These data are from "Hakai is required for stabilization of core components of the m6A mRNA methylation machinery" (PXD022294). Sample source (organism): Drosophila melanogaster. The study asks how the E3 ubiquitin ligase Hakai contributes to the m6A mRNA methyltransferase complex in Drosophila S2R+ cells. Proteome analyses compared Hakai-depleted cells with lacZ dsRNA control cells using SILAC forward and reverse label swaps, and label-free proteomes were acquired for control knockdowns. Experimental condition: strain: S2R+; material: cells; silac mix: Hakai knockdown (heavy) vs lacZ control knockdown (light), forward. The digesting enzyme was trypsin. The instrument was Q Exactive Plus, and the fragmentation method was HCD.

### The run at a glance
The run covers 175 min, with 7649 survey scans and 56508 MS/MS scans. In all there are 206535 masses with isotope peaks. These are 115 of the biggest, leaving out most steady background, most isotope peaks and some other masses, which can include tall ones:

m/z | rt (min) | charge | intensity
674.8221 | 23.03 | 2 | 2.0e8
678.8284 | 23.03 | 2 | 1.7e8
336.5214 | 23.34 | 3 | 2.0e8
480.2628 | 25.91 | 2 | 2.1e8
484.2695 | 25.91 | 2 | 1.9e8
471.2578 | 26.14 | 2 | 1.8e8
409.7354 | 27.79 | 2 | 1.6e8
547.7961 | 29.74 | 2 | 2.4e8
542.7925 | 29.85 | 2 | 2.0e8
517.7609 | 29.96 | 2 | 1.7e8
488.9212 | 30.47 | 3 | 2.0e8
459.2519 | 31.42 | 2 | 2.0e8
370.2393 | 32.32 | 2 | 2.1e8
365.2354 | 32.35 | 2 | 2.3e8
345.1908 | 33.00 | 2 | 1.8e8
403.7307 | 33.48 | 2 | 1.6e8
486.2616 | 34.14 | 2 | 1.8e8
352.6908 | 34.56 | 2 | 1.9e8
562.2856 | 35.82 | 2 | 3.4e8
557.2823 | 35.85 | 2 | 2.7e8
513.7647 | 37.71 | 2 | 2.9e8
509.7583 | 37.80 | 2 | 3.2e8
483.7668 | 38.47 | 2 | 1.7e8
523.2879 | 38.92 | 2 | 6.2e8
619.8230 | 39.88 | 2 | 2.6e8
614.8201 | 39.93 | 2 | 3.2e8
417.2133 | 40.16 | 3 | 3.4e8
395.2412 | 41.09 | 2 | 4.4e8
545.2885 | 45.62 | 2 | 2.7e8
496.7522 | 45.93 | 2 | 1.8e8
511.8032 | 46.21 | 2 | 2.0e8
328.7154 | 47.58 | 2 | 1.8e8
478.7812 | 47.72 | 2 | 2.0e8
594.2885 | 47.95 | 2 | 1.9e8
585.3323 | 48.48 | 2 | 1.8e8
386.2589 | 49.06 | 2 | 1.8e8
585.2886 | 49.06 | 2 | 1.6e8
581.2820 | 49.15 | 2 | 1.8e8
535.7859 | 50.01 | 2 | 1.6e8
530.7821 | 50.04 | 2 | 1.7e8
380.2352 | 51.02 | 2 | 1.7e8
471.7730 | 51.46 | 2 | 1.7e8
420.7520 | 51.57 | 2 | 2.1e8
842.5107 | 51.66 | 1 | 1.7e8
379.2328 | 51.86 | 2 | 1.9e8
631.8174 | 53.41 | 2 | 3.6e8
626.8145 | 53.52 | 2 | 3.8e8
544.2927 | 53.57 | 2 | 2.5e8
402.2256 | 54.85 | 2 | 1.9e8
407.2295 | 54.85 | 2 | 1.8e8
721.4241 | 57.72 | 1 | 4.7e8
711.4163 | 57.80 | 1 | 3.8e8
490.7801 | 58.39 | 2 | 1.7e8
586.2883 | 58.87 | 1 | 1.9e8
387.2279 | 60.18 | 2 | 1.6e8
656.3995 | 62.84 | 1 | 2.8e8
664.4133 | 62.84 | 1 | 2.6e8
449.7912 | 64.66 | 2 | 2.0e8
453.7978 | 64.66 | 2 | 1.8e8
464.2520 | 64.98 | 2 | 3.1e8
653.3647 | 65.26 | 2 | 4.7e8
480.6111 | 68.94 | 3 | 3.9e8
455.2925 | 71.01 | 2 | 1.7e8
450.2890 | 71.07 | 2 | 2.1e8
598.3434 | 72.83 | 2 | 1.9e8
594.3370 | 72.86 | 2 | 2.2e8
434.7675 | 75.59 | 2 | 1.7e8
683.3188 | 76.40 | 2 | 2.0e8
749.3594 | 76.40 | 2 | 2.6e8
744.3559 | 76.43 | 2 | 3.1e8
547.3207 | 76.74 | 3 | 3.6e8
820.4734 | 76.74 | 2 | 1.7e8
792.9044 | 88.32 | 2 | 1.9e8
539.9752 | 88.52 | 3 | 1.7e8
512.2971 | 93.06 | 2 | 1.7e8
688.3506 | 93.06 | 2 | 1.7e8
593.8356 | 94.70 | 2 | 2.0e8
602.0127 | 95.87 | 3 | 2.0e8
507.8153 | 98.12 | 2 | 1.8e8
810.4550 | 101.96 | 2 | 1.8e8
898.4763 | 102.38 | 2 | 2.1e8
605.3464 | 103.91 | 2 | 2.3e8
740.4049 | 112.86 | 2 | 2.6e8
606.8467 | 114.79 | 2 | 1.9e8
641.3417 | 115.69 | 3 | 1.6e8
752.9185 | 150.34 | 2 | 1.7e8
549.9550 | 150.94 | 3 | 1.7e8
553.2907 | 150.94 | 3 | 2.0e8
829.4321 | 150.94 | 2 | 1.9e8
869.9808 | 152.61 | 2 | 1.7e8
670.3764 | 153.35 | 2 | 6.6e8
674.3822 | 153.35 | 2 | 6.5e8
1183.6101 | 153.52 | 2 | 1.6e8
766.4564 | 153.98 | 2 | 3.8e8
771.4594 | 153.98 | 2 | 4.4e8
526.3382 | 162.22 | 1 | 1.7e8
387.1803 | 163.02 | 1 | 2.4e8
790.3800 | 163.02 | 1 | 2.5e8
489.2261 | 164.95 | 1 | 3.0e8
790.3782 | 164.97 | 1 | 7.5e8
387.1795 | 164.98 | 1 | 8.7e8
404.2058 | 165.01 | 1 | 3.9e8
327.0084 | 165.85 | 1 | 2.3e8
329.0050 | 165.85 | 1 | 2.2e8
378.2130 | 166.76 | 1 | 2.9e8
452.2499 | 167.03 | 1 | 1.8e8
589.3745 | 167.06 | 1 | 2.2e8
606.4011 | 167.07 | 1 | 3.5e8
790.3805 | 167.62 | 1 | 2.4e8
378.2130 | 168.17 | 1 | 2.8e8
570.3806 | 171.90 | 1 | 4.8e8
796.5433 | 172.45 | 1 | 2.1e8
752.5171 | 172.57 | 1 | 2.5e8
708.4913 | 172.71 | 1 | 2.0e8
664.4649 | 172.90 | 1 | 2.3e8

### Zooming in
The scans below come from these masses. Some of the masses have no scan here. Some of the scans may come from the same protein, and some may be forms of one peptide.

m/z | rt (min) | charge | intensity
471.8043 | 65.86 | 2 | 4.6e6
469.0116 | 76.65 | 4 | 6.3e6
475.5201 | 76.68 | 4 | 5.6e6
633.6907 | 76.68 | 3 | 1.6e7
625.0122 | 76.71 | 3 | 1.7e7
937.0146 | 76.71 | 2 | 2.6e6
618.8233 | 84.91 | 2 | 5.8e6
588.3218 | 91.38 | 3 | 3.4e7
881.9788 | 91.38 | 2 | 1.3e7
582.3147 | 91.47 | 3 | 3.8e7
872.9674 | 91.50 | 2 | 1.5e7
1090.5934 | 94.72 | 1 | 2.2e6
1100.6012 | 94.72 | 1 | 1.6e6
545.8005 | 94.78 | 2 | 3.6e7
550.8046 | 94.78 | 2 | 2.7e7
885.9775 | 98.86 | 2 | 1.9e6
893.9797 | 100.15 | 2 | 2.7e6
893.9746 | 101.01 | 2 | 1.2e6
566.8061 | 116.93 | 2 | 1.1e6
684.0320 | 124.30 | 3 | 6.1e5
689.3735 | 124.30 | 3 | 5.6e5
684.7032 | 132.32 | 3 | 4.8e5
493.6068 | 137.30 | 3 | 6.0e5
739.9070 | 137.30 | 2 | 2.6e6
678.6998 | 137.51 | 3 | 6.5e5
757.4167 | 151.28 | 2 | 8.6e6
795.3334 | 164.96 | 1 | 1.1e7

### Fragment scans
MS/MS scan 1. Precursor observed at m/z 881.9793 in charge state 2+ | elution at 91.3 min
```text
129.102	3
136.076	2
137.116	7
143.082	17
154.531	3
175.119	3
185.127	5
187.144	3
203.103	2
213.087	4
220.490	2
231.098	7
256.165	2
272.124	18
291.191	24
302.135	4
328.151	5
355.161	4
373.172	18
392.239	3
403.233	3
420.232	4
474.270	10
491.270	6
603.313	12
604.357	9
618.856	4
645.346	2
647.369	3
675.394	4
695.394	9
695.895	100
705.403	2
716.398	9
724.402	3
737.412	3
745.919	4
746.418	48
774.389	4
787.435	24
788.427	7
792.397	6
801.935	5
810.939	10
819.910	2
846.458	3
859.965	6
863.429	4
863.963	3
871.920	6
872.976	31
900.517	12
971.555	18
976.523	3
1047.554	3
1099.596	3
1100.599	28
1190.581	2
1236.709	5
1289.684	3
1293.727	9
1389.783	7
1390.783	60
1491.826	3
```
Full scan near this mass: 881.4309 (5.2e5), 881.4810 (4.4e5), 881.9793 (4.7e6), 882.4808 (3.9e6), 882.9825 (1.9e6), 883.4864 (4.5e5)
Candidates:
* AAETPGK[Label:13C(6)15N(2)]EAIAIEAFAR[Label:13C(6)15N(4)]: 99%
Source protein: T-complex protein 1 subunit beta (CCT2, Q9W392)
Ion assignments:
b2	143.082
y1	185.127
int. ET-CO	203.103
int. ET-H2O	213.087
int. ET	231.098
y2	256.165
b3	272.124
int. PGK[Label:13C(6)15N(2)]	291.191
int. AET	302.135
int. ETP	328.151
b4-H2O	355.161
b4	373.172
int. TPGK[Label:13C(6)15N(2)]	392.239
y3	403.233
int. PGK[Label:13C(6)15N(2)]E	420.232
y4	474.270
int. PGK[Label:13C(6)15N(2)]EA	491.270
y5	603.313
int. PGK[Label:13C(6)15N(2)]EAI	604.357
y11^2+	618.856
b13^2+	645.346
y12^2+	647.369
y13^2+	695.895
y6	716.398
y14-H2O^2+	737.412
y14^2+	746.418
b8-H2O	774.389
y7	787.435
b8	792.397
y15-H2O^2+	801.935
y15^2+	810.939
y16^2+	846.458
b9	863.429
precursor-H2O^2+	872.976
y8	900.517
y9	971.555
b10	976.523
b11	1047.554
y10	1100.599
y11	1236.709
b13	1289.684
y12	1293.727
y13	1390.783
y14	1491.826

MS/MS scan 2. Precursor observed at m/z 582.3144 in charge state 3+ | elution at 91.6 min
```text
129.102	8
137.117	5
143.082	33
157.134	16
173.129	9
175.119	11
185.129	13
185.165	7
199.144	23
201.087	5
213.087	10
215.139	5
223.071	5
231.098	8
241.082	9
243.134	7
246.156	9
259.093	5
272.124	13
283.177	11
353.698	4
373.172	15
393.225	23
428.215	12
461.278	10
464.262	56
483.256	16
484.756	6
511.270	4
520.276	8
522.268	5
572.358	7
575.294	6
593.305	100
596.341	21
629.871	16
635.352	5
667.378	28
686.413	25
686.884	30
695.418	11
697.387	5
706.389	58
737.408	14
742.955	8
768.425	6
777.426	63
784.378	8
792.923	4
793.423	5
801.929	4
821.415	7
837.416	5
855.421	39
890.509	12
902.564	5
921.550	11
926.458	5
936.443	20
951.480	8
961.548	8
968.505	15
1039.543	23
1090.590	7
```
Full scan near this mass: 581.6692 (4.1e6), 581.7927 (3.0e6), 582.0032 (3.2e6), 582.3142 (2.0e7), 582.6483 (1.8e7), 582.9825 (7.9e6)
Compared with scan 1, the neutral mass is about 18.02 Da lighter. Recurring here: that scan's b2, b3 and b4. Moved by the same mass, divided by the ion's charge: scan 1's y13^2+ to 686.884, y14^2+ to 737.408, y15^2+ to 801.929.
Candidates:
* AAETPGKEAIAIEAFAR: 99%
Source protein: T-complex protein 1 subunit beta (CCT2, Q9W392)
Ion assignments:
b2	143.082
int. AI-CO	157.134
y1	175.119
int. AI	185.129
int. AE	201.087
int. ET-H2O	213.087
int. IE-CO	215.139
int. ET	231.098
int. IE	243.134
y2	246.156
b3	272.124
int. PGK	283.177
y6^2+	353.698
b4	373.172
y3	393.225
b9^2+	428.215
y4	464.262
int. PGKEA	483.256
b10^2+	484.756
b11-H2O^2+	511.270
b11^2+	520.276
y5-H2O	575.294
y5	593.305
int. PGKEAI	596.341
y13^2+	686.884
y6	706.389
y14^2+	737.408
y7	777.426
b8	784.378
y15-H2O^2+	792.923
y15-H2O^2+ 13C	793.423
y15^2+	801.929
b9-H2O	837.416
b9	855.421
y8	890.509
b10-NH3	951.480
y9	961.548
b10	968.505
b11	1039.543
y10	1090.590

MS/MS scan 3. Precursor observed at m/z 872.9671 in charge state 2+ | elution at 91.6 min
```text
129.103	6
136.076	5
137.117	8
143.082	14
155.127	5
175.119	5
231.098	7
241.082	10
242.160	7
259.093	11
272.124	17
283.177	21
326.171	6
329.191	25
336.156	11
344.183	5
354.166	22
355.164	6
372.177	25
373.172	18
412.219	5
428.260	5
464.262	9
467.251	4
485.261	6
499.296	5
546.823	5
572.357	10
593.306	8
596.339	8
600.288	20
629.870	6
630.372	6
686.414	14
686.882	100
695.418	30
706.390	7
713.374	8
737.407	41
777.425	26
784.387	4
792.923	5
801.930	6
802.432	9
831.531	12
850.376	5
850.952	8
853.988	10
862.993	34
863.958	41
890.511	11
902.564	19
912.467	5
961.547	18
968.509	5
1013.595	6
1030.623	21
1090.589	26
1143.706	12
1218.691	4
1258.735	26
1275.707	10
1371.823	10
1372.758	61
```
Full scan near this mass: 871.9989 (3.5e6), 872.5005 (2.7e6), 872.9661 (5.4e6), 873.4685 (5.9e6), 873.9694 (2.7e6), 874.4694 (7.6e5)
The same neutral mass as scan 2, at another charge and at about the same time. Recurring here: scan 2's y6, y7, y8, y9, y10, y13^2+, y14^2+ and y15^2+.
Candidates:
* AAETPGKEAIAIEAFAR: 99%
Source protein: T-complex protein 1 subunit beta (CCT2, Q9W392)
Ion assignments:
b2	143.082
y1	175.119
int. ET	231.098
b3	272.124
int. PGK	283.177
b4-H2O	355.164
b4	373.172
int. PGKE	412.219
y4	464.262
y5	593.306
int. PGKEAI	596.339
y13^2+	686.882
y6	706.390
y14^2+	737.407
y7	777.425
b8	784.387
y15-H2O^2+	792.923
y15^2+	801.930
y15^2+ 13C	802.432
precursor-H2O^2+	863.958
y8	890.511
y9	961.547
b10	968.509
y10	1090.589
y11	1218.691
y12	1275.707
y13	1372.758

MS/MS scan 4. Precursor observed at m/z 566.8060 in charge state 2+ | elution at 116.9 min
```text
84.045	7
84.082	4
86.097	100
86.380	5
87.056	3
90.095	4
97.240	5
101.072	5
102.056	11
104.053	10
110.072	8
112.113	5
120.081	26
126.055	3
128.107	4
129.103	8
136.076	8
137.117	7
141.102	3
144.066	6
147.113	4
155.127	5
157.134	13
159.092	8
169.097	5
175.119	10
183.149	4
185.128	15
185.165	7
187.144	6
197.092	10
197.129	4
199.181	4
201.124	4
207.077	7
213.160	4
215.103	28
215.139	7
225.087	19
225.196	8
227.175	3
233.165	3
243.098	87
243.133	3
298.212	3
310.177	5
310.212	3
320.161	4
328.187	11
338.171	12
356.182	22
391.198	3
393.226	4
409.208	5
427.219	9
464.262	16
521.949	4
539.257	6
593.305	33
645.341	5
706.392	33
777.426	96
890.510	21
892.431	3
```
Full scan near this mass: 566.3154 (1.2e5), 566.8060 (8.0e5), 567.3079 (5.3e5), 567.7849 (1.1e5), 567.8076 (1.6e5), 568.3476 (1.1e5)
Relative to scan 3, this peptide measures about 612.32 Da lighter. Shared peaks include that scan's y1, y4, y5, y6, y7 and y8. Moved by the same mass: scan 3's b10 to 356.182 (b3 here).
Candidates:
* [Acetyl]-EAIAIEAFAR: 60%
Source protein: T-complex protein 1 subunit beta (CCT2, Q9W392), if the peptide is right
Ion assignments:
immonium E-H2O	84.045
immonium L/I	86.097
immonium E	102.056
immonium F	120.081
a1	144.066
int. AI-CO	157.134
y1	175.119
int. AI	185.128
a2	215.103
int. IE-CO	215.139
b2-H2O	225.087
b2	243.098
int. IE	243.133
int. IAI	298.212
a3	328.187
b3-H2O	338.171
b3	356.182
y3	393.226
b4-H2O	409.208
b4	427.219
y4	464.262
y5	593.305
y6	706.392
y7	777.426
y8	890.510

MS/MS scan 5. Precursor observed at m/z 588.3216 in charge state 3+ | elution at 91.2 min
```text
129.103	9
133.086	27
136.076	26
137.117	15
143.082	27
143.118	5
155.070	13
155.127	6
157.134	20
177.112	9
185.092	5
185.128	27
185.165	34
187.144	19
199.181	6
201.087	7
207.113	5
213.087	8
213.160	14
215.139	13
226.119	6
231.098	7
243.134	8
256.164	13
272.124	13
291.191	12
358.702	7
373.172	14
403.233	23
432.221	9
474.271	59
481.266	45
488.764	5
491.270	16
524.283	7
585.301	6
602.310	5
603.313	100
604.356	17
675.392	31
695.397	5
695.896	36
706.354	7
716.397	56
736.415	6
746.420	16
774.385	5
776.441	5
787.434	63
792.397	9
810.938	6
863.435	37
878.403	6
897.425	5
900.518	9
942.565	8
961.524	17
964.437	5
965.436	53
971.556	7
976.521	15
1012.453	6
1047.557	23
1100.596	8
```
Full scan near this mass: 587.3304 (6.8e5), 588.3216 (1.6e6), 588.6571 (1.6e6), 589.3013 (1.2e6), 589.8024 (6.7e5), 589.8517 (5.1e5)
Same neutral mass as scan 1, at another charge and at about the same time. The peaks in common include that scan's y6, y7, y8, y9, y10, y13^2+, y14^2+ and y15^2+.
Candidates:
* AAETPGK[Label:13C(6)15N(2)]EAIAIEAFAR[Label:13C(6)15N(4)]: 99%
Source protein: T-complex protein 1 subunit beta (CCT2, Q9W392)
Ion assignments:
b2	143.082
y1	185.128
int. AE	201.087
int. ET-H2O	213.087
int. IE-CO	215.139
int. ET	231.098
int. IE	243.134
y2	256.164
b3	272.124
int. PGK[Label:13C(6)15N(2)]	291.191
y6^2+	358.702
b4	373.172
y3	403.233
b9^2+	432.221
y4	474.271
b10^2+	488.764
int. PGK[Label:13C(6)15N(2)]EA	491.270
b11^2+	524.283
y5-H2O	585.301
y5	603.313
int. PGK[Label:13C(6)15N(2)]EAI	604.356
y13^2+	695.896
y6	716.397
y14^2+	746.420
b8-H2O	774.385
y7	787.434
b8	792.397
y15^2+	810.938
b9	863.435
y8	900.518
y9	971.556
b10	976.521
b11	1047.557
y10	1100.596

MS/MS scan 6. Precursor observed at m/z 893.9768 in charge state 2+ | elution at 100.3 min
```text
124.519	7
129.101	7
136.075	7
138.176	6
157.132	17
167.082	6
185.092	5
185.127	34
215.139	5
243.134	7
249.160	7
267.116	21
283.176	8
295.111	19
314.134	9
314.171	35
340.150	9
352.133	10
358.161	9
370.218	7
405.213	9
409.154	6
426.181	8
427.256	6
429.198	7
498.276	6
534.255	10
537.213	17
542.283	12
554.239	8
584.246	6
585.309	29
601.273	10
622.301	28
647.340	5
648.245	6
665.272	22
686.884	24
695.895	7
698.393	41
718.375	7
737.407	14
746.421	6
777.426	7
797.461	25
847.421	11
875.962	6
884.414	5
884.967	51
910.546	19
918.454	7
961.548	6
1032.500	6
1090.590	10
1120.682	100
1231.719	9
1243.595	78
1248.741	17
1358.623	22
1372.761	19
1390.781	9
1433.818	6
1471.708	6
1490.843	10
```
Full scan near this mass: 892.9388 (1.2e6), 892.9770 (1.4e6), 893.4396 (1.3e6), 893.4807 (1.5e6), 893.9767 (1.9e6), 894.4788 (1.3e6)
Candidates:
* [Acetyl]-AAETPGKEAIAIEAFAR: 30%
Source protein: T-complex protein 1 subunit beta (CCT2, Q9W392), if the peptide is right
Ion assignments:
b2-H2O	167.082
b2	185.092
b3	314.134
y13^2+	686.884
y14^2+	737.407
y7	777.426
precursor-H2O^2+	884.967
y9	961.548
y10	1090.590
y13	1372.761

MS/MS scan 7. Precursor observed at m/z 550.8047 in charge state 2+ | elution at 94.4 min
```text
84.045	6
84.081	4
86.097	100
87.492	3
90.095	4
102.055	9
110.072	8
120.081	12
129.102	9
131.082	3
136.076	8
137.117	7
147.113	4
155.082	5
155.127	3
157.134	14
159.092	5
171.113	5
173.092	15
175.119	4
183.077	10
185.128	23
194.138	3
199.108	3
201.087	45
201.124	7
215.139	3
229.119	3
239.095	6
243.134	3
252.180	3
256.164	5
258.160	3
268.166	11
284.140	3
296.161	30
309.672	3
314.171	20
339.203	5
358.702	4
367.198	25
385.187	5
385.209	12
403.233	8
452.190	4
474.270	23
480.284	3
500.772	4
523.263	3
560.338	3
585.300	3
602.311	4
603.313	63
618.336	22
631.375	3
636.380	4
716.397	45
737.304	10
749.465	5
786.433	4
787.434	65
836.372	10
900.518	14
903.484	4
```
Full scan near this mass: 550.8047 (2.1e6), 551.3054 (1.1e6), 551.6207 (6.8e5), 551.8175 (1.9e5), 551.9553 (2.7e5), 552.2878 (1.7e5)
Relative to scan 5, the neutral mass is about 662.35 Da lighter. Shared peaks include scan 5's y2, y3, y4, y5, y6, y6^2+, y7 and y8. Shifted by that mass: scan 5's b9 to 201.087 (b2 here), b10 to 314.171 (b3 here), b11 to 385.209 (b4 here).
Candidates:
* EAIAIEAFAR[Label:13C(6)15N(4)]: 99%
Source protein: T-complex protein 1 subunit beta (CCT2, Q9W392)
Ion assignments:
immonium E-H2O	84.045
immonium L/I	86.097
a1	102.055
immonium F	120.081
a2	173.092
b2-H2O	183.077
y1	185.128
b2	201.087
int. IE-CO	215.139
int. IE	243.134
y2	256.164
b3-H2O	296.161
b3	314.171
y6^2+	358.702
b4-H2O	367.198
b4	385.209
y3	403.233
y4	474.270
b5-H2O	480.284
y5-H2O	585.300
y5	603.313
y6	716.397
y7	787.434
y8	900.518

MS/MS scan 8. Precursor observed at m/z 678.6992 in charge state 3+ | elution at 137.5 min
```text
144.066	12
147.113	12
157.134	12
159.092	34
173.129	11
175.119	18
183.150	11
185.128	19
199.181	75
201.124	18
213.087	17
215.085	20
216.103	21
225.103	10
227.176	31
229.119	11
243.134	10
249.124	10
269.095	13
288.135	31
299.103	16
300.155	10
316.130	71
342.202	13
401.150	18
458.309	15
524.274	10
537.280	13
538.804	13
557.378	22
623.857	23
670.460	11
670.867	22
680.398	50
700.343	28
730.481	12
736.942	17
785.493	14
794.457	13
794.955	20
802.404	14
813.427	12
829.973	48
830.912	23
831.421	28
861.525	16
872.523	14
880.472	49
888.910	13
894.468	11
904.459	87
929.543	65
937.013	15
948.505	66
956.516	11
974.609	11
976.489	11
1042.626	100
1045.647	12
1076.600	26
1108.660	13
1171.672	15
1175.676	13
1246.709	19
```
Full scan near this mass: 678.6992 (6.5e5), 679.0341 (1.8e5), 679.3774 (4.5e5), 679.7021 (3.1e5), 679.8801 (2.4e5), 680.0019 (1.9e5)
Candidates:
* IIFGGGC[Nethylmaleimide]SEALMATAVLKK: 90%
Source protein: T-complex protein 1 subunit beta (CCT2, Q9W392)
Ion assignments:
y1	147.113
a2	199.181
b2	227.176
y7	730.481
y8	861.525
y17^2+	904.459
y9	974.609
y10	1045.647

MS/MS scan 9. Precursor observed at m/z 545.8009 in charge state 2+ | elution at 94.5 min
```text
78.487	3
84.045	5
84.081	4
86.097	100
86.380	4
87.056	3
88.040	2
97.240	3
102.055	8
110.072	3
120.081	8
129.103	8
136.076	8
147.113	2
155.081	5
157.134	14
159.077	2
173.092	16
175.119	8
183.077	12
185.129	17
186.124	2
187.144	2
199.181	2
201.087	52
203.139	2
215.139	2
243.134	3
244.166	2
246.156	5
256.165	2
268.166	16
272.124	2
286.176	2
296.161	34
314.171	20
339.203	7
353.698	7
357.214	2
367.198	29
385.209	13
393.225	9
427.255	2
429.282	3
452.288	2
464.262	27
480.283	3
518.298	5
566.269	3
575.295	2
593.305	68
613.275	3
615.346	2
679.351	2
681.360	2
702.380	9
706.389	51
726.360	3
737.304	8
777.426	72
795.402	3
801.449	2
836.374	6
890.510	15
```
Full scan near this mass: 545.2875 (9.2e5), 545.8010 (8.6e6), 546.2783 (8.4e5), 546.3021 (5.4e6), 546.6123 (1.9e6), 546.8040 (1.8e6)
Against scan 7, this peptide measures about 10.01 Da lighter. Recurring here: that scan's b2, b3 and b4. Shifted by that mass: that scan's y1 to 175.119, y2 to 246.156, y3 to 393.225, y4 to 464.262, y5 to 593.305.
Candidates:
* EAIAIEAFAR: 99%
Source protein: T-complex protein 1 subunit beta (CCT2, Q9W392)
Ion assignments:
immonium E-H2O	84.045
immonium L/I	86.097
a1	102.055
immonium F	120.081
int. AI-CO	157.134
a2	173.092
y1	175.119
b2-H2O	183.077
int. AI	185.129
b2	201.087
int. IE-CO	215.139
int. IE	243.134
y2	246.156
int. AIA	256.165
a3	286.176
b3-H2O	296.161
b3	314.171
y6^2+	353.698
a4	357.214
b4-H2O	367.198
b4	385.209
y3	393.225
int. IAIE	427.255
y4	464.262
b5-H2O	480.283
y5-H2O	575.295
y5	593.305
y6	706.389
y7	777.426
y8	890.510

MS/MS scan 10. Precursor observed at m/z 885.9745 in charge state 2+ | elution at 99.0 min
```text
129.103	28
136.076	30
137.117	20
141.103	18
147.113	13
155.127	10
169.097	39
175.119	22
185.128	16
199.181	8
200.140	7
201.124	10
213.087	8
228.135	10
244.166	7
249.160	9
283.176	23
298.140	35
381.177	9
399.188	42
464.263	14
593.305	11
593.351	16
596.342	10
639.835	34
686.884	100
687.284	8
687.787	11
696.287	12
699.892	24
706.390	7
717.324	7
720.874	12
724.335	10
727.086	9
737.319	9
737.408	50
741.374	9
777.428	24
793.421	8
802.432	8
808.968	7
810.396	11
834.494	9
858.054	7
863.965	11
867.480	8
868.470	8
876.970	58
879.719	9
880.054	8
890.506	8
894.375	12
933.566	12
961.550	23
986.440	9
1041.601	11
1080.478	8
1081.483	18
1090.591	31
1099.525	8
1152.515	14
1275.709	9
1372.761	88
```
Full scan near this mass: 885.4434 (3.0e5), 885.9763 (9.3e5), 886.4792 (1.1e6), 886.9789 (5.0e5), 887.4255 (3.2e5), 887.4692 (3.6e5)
Compared with scan 2, this peptide measures about 26.01 Da heavier. Shared peaks include that scan's y5, y6, y7, y8, y9, y10, y13^2+ and y14^2+. Moved by the same mass: scan 2's b2 to 169.097, b3 to 298.140, b4 to 399.188, b8 to 810.396.
Candidates:
* [Delta:H(2)C(2)]-AAETPGKEAIAIEAFAR: 90%
Source protein: T-complex protein 1 subunit beta (CCT2, Q9W392)
Ion assignments:
a2	141.103
b2	169.097
y1	175.119
int. AI	185.128
int. PGK	283.176
b3	298.140
b4-H2O	381.177
b4	399.188
y4	464.263
y5	593.305
int. PGKEAI	596.342
y13^2+	686.884
y6	706.390
y14^2+	737.408
y7	777.428
y15-NH3^2+	793.421
b8	810.396
precursor-H2O^2+	876.970
y8	890.506
y9	961.550
y10	1090.591
y12	1275.709
y13	1372.761

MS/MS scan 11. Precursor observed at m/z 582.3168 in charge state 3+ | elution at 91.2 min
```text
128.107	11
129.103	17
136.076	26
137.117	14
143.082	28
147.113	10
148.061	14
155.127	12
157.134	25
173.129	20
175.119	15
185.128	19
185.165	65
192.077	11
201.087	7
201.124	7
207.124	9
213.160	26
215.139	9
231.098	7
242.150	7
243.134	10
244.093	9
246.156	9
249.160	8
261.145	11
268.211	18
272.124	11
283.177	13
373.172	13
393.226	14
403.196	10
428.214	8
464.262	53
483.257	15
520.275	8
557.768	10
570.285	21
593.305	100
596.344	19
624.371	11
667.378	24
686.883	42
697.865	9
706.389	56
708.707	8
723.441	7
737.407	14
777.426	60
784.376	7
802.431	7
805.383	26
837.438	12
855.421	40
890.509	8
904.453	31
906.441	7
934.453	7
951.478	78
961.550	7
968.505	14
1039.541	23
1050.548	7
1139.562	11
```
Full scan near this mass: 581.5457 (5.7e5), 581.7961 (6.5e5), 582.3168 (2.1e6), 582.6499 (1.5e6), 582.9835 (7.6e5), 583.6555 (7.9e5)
The same precursor as scan 2 and at about the same time. Recurring here: that scan's y4, y5, y6, y7, y8, y9, y13^2+ and y14^2+.
Candidates:
* AAETPGKEAIAIEAFAR: 99%
Source protein: T-complex protein 1 subunit beta (CCT2, Q9W392)
Ion assignments:
b2	143.082
int. AI-CO	157.134
y1	175.119
int. AI	185.128
int. AE	201.087
int. IE-CO	215.139
int. ET	231.098
int. IE	243.134
y2	246.156
b3	272.124
int. PGK	283.177
b4	373.172
y3	393.226
b9^2+	428.214
y4	464.262
int. PGKEA	483.257
b11^2+	520.275
y5	593.305
int. PGKEAI	596.344
y13^2+	686.883
y6	706.389
y14^2+	737.407
y7	777.426
b9	855.421
y8	890.509
b10-NH3	951.478
y9	961.550
b10	968.505
b11	1039.541

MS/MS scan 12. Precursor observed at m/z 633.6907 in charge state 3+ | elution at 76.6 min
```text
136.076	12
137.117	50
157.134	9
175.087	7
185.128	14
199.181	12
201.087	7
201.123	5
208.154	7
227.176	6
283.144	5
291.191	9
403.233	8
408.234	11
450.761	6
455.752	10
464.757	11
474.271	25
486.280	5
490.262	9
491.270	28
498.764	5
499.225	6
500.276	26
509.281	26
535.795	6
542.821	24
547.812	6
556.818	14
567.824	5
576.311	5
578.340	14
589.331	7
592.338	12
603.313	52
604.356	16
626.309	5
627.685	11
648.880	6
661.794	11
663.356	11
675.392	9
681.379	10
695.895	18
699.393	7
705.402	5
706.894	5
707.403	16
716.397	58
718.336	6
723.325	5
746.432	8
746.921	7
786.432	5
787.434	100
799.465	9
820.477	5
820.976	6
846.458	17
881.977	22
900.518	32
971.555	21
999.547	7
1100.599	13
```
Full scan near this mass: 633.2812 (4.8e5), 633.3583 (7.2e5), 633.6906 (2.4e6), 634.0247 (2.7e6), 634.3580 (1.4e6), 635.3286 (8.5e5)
Relative to scan 1, this peptide measures about 136.11 Da heavier. The peaks in common include that scan's y5, y6, y7, y8, y9, y10, y13^2+ and y16^2+. Moved by the same mass: that scan's b3 to 408.234 (b4 here), b4 to 509.281 (b5 here), b9 to 999.547 (b10 here).
Candidates:
* K[Label:13C(6)15N(2)]AAETPGK[Label:13C(6)15N(2)]EAIAIEAFAR[Label:13C(6)15N(4)]: 99%
Source protein: T-complex protein 1 subunit beta (CCT2, Q9W392)
Ion assignments:
y1	185.128
int. AE	201.087
b2	208.154
int. PGK[Label:13C(6)15N(2)]	291.191
y3	403.233
b4	408.234
y8^2+	450.761
b9-H2O^2+	455.752
b9^2+	464.757
y4	474.271
y9^2+	486.280
b5-H2O	491.270
b10^2+	500.276
b5	509.281
b11-H2O^2+	547.812
b11^2+	556.818
b12^2+	592.338
y5	603.313
int. PGK[Label:13C(6)15N(2)]EAI	604.356
precursor-H2O^3+	627.685
b13^2+	648.880
b7	663.356
y13^2+	695.895
y6	716.397
y7	787.434
b8	799.465
y16^2+	846.458
y17^2+	881.977
y8	900.518
y9	971.555
b10	999.547
y10	1100.599

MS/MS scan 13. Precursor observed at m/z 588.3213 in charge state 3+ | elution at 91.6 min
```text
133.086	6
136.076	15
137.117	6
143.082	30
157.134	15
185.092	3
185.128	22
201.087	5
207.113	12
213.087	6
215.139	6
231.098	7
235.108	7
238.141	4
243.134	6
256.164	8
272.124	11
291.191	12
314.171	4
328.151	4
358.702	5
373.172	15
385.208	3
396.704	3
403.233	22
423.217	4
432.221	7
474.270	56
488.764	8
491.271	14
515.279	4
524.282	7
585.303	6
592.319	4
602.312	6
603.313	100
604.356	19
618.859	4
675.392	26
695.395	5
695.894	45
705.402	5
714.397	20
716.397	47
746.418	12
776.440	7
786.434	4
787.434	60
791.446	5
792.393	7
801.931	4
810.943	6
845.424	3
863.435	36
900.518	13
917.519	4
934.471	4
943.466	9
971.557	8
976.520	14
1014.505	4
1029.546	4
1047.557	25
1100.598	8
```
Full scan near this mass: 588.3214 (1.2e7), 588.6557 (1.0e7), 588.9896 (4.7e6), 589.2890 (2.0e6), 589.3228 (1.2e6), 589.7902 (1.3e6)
Same precursor as scan 5 and at about the same time. Shared peaks include scan 5's y6^2+, y7, y8, y9, y10, y13^2+, y14^2+ and y15^2+.
Candidates:
* AAETPGK[Label:13C(6)15N(2)]EAIAIEAFAR[Label:13C(6)15N(4)]: 99%
Source protein: T-complex protein 1 subunit beta (CCT2, Q9W392)
Ion assignments:
b2	143.082
y1	185.128
int. AE	201.087
int. ET-H2O	213.087
int. IE-CO	215.139
int. ET	231.098
int. IE	243.134
y2	256.164
b3	272.124
int. PGK[Label:13C(6)15N(2)]	291.191
int. EAI	314.171
int. ETP	328.151
y6^2+	358.702
b4	373.172
int. EAIA	385.208
b8^2+	396.704
y3	403.233
b9-H2O^2+	423.217
b9^2+	432.221
y4	474.270
b10^2+	488.764
int. PGK[Label:13C(6)15N(2)]EA	491.271
b11-H2O^2+	515.279
b11^2+	524.282
y5-H2O	585.303
y5	603.313
int. PGK[Label:13C(6)15N(2)]EAI	604.356
y11^2+	618.859
y13^2+	695.894
y6	716.397
y14^2+	746.418
y7	787.434
b8	792.393
y15-H2O^2+	801.931
y15^2+	810.943
b9-H2O	845.424
b9	863.435
y8	900.518
y9	971.557
b10	976.520
b11-H2O	1029.546
b11	1047.557
y10	1100.598

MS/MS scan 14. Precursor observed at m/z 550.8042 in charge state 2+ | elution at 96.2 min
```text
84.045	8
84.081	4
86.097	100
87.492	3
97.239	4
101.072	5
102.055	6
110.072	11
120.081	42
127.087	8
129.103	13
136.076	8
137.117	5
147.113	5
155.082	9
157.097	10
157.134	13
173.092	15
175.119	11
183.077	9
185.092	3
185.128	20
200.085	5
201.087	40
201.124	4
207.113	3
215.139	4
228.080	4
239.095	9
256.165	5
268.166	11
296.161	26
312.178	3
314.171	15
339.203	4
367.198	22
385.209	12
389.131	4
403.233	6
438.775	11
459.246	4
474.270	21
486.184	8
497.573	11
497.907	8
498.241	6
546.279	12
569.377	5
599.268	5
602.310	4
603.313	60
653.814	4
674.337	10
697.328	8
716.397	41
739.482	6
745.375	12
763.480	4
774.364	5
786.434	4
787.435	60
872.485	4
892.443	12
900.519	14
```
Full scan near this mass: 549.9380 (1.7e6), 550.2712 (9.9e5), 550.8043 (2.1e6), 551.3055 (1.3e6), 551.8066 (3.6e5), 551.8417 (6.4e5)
Same precursor as scan 7, but 2 min later. The peaks in common include scan 7's y1, y2, y3, y4, y5, y6, y7 and y8.
Candidates:
* EAIAIEAFAR[Label:13C(6)15N(4)]: 99%
Source protein: T-complex protein 1 subunit beta (CCT2, Q9W392)
Ion assignments:
immonium E-H2O	84.045
immonium L/I	86.097
a1	102.055
immonium F	120.081
a2	173.092
b2-H2O	183.077
y1	185.128
b2	201.087
y2	256.165
b3-H2O	296.161
b3	314.171
b4-H2O	367.198
b4	385.209
y3	403.233
y4	474.270
y5	603.313
y6	716.397
y7	787.435
y8	900.519

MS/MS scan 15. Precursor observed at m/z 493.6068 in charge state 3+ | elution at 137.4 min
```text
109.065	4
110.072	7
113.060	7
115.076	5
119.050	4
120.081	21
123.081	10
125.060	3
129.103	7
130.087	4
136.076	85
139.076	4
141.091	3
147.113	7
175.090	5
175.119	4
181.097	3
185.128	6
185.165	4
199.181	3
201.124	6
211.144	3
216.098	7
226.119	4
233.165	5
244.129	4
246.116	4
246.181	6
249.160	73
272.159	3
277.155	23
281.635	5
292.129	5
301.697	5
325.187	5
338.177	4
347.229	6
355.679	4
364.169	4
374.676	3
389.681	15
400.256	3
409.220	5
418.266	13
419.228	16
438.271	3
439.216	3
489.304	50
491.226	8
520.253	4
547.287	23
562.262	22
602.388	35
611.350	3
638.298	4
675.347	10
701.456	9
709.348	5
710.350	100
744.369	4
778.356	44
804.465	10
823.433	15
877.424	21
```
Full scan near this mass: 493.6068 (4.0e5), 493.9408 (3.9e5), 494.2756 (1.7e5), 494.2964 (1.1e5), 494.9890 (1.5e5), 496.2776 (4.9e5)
Candidates:
* LHDALC[Nethylmaleimide]VLAATVK: 99%
Source protein: T-complex protein 1 subunit beta (CCT2, Q9W392)
Ion assignments:
immonium H	110.072
y1-H2O	129.103
y1-NH3	130.087
y1	147.113
y4-NH3^2+	201.124
int. AAT-H2O	226.119
int. AAT	244.129
y2	246.181
int. ATV	272.159
y6^2+	301.697
y3	347.229
b6^2+	389.681
y4-H2O	400.256
y4	418.266
b7^2+	439.216
y5	489.304
y6	602.388
y7	701.456
b6	778.356
b7	877.424

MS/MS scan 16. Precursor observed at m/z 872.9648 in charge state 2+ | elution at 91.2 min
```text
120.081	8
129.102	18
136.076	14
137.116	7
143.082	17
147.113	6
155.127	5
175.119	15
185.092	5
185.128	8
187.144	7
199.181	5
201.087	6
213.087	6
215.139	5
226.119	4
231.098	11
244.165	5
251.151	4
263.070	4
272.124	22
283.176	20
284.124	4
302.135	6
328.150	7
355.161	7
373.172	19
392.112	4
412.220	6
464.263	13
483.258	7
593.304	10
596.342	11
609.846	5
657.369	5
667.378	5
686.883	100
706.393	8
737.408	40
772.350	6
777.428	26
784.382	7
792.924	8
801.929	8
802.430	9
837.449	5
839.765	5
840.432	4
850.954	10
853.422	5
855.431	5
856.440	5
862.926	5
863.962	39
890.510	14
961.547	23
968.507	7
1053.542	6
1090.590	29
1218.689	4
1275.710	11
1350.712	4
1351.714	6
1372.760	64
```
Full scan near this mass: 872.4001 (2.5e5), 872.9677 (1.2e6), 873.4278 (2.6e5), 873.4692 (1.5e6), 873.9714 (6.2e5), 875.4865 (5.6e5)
Same precursor as scan 3 and at about the same time. The peaks in common include scan 3's y9, y10, y11, y12, y13, y13^2+, y14^2+ and y15^2+.
Candidates:
* AAETPGKEAIAIEAFAR: 99%
Source protein: T-complex protein 1 subunit beta (CCT2, Q9W392)
Ion assignments:
immonium F	120.081
b2	143.082
y1	175.119
int. AI	185.128
int. AE	201.087
int. ET-H2O	213.087
int. ET	231.098
b3	272.124
int. PGK	283.176
int. AET-H2O	284.124
int. AET	302.135
int. ETP	328.150
b4-H2O	355.161
b4	373.172
int. PGKE	412.220
y4	464.263
int. PGKEA	483.258
y5	593.304
int. PGKEAI	596.342
y11^2+	609.846
y13^2+	686.883
y6	706.393
y14^2+	737.408
y7	777.428
b8	784.382
y15-H2O^2+	792.924
y15^2+	801.929
y15^2+ 13C	802.430
y16^2+	837.449
precursor-H2O^2+	863.962
y8	890.510
y9	961.547
b10	968.507
y10	1090.590
y11	1218.689
y12	1275.710
y13	1372.760

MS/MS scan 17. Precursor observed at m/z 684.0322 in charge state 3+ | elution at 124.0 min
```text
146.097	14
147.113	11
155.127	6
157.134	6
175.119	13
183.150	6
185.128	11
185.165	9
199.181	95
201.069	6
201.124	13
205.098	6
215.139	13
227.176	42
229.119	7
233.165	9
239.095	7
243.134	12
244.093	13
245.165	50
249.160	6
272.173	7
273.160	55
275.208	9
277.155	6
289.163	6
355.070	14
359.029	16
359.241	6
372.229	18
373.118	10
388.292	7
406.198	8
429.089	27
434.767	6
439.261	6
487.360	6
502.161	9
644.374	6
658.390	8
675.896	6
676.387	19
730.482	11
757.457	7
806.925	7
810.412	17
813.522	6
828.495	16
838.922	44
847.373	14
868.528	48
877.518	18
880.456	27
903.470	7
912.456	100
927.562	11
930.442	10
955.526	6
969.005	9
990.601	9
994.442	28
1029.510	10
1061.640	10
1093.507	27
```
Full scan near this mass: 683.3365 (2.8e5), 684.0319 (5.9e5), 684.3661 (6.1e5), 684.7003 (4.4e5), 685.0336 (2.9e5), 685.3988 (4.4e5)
Against scan 8, this peptide measures about 16.00 Da heavier. Shared peaks include scan 8's b2, y1 and y7. Shifted by that mass, divided by the ion's charge: scan 8's y8 to 877.518, y9 to 990.601, y10 to 1061.640, y17^2+ to 912.456.
Candidates:
* IIFGGGC[Nethylmaleimide]SEALM[Oxidation]ATAVLKK: 99%
Source protein: T-complex protein 1 subunit beta (CCT2, Q9W392)
Ion assignments:
y1	147.113
a2	199.181
b2	227.176
y2	275.208
int. GC[Nethylmaleimide]S	373.118
y3	388.292
y8^2+	439.261
y4	487.360
int. GC[Nethylmaleimide]SE	502.161
y7	730.482
y16-CH4SO^2+	806.925
y15^2+	810.412
y8-CH4SO	813.522
y16^2+	838.922
y8	877.518
y17-CH4SO^2+	880.456
y17^2+	912.456
y18^2+	969.005
y9	990.601
y10	1061.640

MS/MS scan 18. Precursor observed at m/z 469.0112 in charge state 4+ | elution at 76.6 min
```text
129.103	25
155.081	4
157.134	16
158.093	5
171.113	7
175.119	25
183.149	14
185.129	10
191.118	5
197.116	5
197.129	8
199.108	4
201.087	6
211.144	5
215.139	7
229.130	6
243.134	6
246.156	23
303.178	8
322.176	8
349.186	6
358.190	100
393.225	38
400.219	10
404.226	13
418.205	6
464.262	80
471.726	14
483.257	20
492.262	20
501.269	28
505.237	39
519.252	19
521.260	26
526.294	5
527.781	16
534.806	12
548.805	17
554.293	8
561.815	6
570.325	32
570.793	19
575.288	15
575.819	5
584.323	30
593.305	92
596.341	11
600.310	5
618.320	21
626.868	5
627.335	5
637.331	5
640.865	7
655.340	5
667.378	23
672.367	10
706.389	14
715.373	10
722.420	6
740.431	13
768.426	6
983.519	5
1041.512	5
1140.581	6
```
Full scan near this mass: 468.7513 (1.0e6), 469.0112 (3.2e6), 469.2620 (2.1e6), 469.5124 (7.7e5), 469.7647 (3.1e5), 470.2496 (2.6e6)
Against scan 11, this peptide measures about 128.09 Da heavier. Recurring here: that scan's y1, y2, y3, y4, y5 and y6. Shifted by that mass, divided by the ion's charge: scan 11's b3 to 400.219 (b4 here), b4 to 501.269 (b5 here), b9 to 983.519 (b10 here), b9^2+ to 492.262 (b10^2+ here), b11^2+ to 584.323 (b12^2+ here).
Candidates:
* KAAETPGKEAIAIEAFAR: 99%
Source protein: T-complex protein 1 subunit beta (CCT2, Q9W392)
Ion assignments:
int. PG	155.081
int. AI-CO	157.134
y1-NH3	158.093
int. TP-CO	171.113
y1	175.119
int. AI	185.129
y3^2+	197.116
int. TP	199.108
int. AE	201.087
int. IE-CO	215.139
y2-NH3	229.130
int. IE	243.134
y2	246.156
y3	393.225
b4	400.219
y4	464.262
b5-H2O	483.257
b10^2+	492.262
b5	501.269
b11^2+	548.805
b12^2+	584.323
y5	593.305
int. PGKEAI	596.341
b7-H2O	637.331
b13^2+	640.865
b7	655.340
y6	706.389
b10	983.519

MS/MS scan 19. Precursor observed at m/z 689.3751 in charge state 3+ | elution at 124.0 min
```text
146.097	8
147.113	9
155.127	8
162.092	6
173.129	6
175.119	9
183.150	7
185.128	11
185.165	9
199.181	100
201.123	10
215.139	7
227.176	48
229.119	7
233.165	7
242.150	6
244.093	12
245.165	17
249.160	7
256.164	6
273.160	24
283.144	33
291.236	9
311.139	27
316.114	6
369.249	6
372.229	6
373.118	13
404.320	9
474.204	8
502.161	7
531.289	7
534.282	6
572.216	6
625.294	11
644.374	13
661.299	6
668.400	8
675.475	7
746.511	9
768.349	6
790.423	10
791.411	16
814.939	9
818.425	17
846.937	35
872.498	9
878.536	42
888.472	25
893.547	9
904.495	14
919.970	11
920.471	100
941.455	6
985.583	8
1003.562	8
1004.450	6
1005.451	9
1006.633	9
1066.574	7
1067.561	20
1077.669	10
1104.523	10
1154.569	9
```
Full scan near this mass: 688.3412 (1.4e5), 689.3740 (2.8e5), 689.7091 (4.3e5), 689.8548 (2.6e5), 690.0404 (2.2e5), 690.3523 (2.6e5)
Compared with scan 17, this peptide measures about 16.03 Da heavier. Shared peaks include scan 17's b2. Shifted by that mass: that scan's y2 to 291.236, y3 to 404.320, y7 to 746.511, y8 to 893.547, y9 to 1006.633.
Candidates:
* IIFGGGC[Nethylmaleimide]SEALM[Oxidation]ATAVLK[Label:13C(6)15N(2)]K[Label:13C(6)15N(2)]: 99%
Source protein: T-complex protein 1 subunit beta (CCT2, Q9W392)
Ion assignments:
y1	155.127
a2	199.181
b2	227.176
y2	291.236
int. GC[Nethylmaleimide]S	373.118
y3	404.320
int. GC[Nethylmaleimide]SE	502.161
y6	675.475
y7	746.511
y16-CH4SO^2+	814.939
y15^2+	818.425
y16^2+	846.937
y17-CH4SO^2+	888.472
y8	893.547
y17^2+	920.471
y9	1006.633
y10	1077.669

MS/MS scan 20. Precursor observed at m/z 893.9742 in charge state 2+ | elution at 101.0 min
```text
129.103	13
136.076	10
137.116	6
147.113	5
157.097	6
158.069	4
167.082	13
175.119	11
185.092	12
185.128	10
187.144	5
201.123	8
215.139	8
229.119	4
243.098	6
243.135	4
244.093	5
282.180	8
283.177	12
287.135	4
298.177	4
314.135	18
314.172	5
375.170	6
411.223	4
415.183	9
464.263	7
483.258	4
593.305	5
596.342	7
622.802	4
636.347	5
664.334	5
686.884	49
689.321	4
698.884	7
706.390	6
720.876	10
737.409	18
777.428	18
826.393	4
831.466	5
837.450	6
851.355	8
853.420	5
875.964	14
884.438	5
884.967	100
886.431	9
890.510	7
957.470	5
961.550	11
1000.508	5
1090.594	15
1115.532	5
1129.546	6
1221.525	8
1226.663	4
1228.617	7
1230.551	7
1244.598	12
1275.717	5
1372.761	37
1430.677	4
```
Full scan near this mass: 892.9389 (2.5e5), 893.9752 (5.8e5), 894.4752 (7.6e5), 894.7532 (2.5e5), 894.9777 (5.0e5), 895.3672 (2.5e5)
Against scan 11, this peptide measures about 42.01 Da heavier. Shared peaks include that scan's y4, y5, y6, y7, y8, y9, y13^2+ and y14^2+. Shifted by that mass: that scan's b2 to 185.092, b3 to 314.135, b4 to 415.183.
Candidates:
* [Acetyl]-AAETPGKEAIAIEAFAR: 85%
Source protein: T-complex protein 1 subunit beta (CCT2, Q9W392)
Ion assignments:
a2	157.097
b2-H2O	167.082
y1	175.119
b2	185.092
int. AI	185.128
int. IE-CO	215.139
int. IE	243.135
int. PGK	283.177
b3	314.135
int. EAI	314.172
b4	415.183
y4	464.263
int. PGKEA	483.258
y5	593.305
int. PGKEAI	596.342
y13^2+	686.884
y6	706.390
y14^2+	737.409
y7	777.428
b8	826.393
y16^2+	837.450
precursor-H2O^2+	884.967
y8	890.510
y9	961.550
y10	1090.594
y12	1275.717
y13	1372.761

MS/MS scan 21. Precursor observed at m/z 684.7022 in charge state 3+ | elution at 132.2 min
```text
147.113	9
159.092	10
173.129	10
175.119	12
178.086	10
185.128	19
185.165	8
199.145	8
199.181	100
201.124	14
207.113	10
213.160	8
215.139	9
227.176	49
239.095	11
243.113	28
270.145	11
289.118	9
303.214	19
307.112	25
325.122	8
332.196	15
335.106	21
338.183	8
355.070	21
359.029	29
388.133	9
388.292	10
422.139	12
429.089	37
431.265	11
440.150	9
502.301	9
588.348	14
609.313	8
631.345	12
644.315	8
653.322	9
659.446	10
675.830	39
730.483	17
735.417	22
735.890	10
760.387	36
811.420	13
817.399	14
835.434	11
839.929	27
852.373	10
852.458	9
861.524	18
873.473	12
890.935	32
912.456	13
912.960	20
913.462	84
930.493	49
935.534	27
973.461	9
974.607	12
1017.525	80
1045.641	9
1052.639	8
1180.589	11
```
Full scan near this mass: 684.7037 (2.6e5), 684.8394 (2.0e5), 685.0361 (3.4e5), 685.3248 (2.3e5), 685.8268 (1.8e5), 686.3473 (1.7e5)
Candidates:
* IIFGGGC[Nethylmaleimide]SEALM[Oxidation]ATAVLKK at M+2: 65%
Source protein: T-complex protein 1 subunit beta (CCT2, Q9W392), if the peptide is right
Ion assignments:
y1	147.113
a2	199.181
b2	227.176
y3	388.292
b4	431.265
y6	659.446
y7	730.483
y17^2+	912.456
y17^2+ 13C	912.960
y17^2+ 13C2	913.462

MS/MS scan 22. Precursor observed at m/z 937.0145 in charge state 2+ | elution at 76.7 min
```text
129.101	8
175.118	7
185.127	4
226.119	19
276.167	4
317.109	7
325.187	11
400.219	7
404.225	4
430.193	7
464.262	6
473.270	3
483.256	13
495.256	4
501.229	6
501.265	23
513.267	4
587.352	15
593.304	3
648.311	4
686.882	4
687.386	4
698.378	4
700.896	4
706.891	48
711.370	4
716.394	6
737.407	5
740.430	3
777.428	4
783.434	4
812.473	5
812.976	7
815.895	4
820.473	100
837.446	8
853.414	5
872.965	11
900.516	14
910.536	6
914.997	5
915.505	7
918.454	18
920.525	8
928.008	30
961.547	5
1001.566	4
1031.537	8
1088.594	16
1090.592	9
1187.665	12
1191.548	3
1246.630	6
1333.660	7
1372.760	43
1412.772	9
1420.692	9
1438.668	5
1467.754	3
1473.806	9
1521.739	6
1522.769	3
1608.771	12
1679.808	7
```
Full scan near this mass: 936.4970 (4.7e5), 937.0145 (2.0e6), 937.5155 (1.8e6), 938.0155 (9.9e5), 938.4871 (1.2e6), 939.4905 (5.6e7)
Same neutral mass as scan 18, in a different charge state and at about the same time. Recurring here: that scan's b4, b5, y1, y4 and y5.
Candidates:
* KAAETPGKEAIAIEAFAR: 99%
Source protein: T-complex protein 1 subunit beta (CCT2, Q9W392)
Ion assignments:
y1	175.118
b4	400.219
y4	464.262
a5	473.270
b5-H2O	483.256
b5	501.265
y5	593.304
y13^2+	686.882
y13^2+ 13C	687.386
y14^2+	737.407
y7	777.428
b8	783.434
y16^2+	837.446
y17^2+	872.965
precursor-H2O^2+	928.008
y9	961.547
y10	1090.592
y13	1372.760
y14	1473.806

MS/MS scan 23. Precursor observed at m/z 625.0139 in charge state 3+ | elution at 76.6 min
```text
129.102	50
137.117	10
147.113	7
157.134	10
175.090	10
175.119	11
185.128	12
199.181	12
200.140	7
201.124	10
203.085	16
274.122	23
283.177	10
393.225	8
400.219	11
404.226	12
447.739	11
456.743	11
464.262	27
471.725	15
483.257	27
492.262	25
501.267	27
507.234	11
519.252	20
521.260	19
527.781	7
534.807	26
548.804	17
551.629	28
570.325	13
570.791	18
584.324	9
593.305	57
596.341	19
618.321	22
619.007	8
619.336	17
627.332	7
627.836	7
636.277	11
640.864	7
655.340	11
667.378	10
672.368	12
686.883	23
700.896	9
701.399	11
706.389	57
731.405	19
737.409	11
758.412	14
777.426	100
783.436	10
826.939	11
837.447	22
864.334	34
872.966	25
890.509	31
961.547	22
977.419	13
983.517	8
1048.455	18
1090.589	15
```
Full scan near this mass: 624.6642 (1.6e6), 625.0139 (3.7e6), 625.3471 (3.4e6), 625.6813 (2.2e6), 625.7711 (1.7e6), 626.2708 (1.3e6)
Same neutral mass as scan 18, at another charge and at about the same time. Recurring here: scan 18's b11^2+, b12^2+, b13^2+, y1, y3, y4, y5 and y6.
Candidates:
* KAAETPGKEAIAIEAFAR: 99%
Source protein: T-complex protein 1 subunit beta (CCT2, Q9W392)
Ion assignments:
int. AI-CO	157.134
y1	175.119
int. AI	185.128
b2	200.140
int. PGK	283.177
y3	393.225
b4	400.219
b9-H2O^2+	447.739
b9^2+	456.743
y4	464.262
b5-H2O	483.257
b10^2+	492.262
b5	501.267
b11^2+	548.804
b12^2+	584.324
y5	593.305
int. PGKEAI	596.341
precursor-H2O^3+	619.007
precursor-NH3^3+	619.336
b13^2+	640.864
b7	655.340
y13^2+	686.883
y6	706.389
y14^2+	737.409
y7	777.426
b8	783.436
y16^2+	837.447
y17^2+	872.966
y8	890.509
y9	961.547
b10	983.517
y10	1090.589
Likely co-fragmented peptide: MAALC[Nethylmaleimide]EGMSGR [z=2] - b2 203.085, b3 274.122, y5 507.234, y6 636.277, y7 864.334, y8 977.419, y9 1048.455

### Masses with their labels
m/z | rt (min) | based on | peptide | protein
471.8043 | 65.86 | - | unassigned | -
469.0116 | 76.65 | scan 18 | KAAETPGKEAIAIEAFAR | CCT2
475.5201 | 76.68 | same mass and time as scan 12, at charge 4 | K[Label:13C(6)15N(2)]AAETPGK[Label:13C(6)15N(2)]EAIAIEAFAR[Label:13C(6)15N(4)] | CCT2
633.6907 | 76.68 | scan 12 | K[Label:13C(6)15N(2)]AAETPGK[Label:13C(6)15N(2)]EAIAIEAFAR[Label:13C(6)15N(4)] | CCT2
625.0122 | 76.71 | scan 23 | KAAETPGKEAIAIEAFAR | CCT2
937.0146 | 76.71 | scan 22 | KAAETPGKEAIAIEAFAR | CCT2
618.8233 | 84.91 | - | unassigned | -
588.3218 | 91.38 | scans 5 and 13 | AAETPGK[Label:13C(6)15N(2)]EAIAIEAFAR[Label:13C(6)15N(4)] | CCT2
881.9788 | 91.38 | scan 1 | AAETPGK[Label:13C(6)15N(2)]EAIAIEAFAR[Label:13C(6)15N(4)] | CCT2
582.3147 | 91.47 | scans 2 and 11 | AAETPGKEAIAIEAFAR | CCT2
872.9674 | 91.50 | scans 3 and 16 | AAETPGKEAIAIEAFAR | CCT2
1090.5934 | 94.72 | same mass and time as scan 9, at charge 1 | EAIAIEAFAR | CCT2
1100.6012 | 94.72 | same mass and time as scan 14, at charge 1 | EAIAIEAFAR[Label:13C(6)15N(4)] | CCT2
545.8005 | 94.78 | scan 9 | EAIAIEAFAR | CCT2
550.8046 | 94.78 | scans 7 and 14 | EAIAIEAFAR[Label:13C(6)15N(4)] | CCT2
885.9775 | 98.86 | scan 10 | [Delta:H(2)C(2)]-AAETPGKEAIAIEAFAR | CCT2
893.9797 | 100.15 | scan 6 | [Acetyl]-AAETPGKEAIAIEAFAR (only a guess) | CCT2, if the peptide is right
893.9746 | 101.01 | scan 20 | [Acetyl]-AAETPGKEAIAIEAFAR | CCT2
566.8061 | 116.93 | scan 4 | [Acetyl]-EAIAIEAFAR (uncertain) | CCT2, if the peptide is right
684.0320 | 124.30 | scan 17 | IIFGGGC[Nethylmaleimide]SEALM[Oxidation]ATAVLKK | CCT2
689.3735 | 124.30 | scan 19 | IIFGGGC[Nethylmaleimide]SEALM[Oxidation]ATAVLK[Label:13C(6)15N(2)]K[Label:13C(6)15N(2)] | CCT2
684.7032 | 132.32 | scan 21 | IIFGGGC[Nethylmaleimide]SEALM[Oxidation]ATAVLKK at M+2 (uncertain) | CCT2, if the peptide is right
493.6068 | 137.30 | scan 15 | LHDALC[Nethylmaleimide]VLAATVK | CCT2
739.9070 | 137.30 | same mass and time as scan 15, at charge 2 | LHDALC[Nethylmaleimide]VLAATVK | CCT2
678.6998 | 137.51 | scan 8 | IIFGGGC[Nethylmaleimide]SEALMATAVLKK | CCT2
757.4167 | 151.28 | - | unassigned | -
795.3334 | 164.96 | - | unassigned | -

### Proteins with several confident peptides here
- Scans 1, 2, 3, 5, 7, 8, 9, 10, 11, 12, 13, 14, 15, 16, 17, 18, 19, 20, 22 and 23: 5 peptides of T-complex protein 1 subunit beta (CCT2, Q9W392). These scans cover residues 390-402 and 406-441 of its 535 residues. Scans 4, 6 and 21 may belong here too.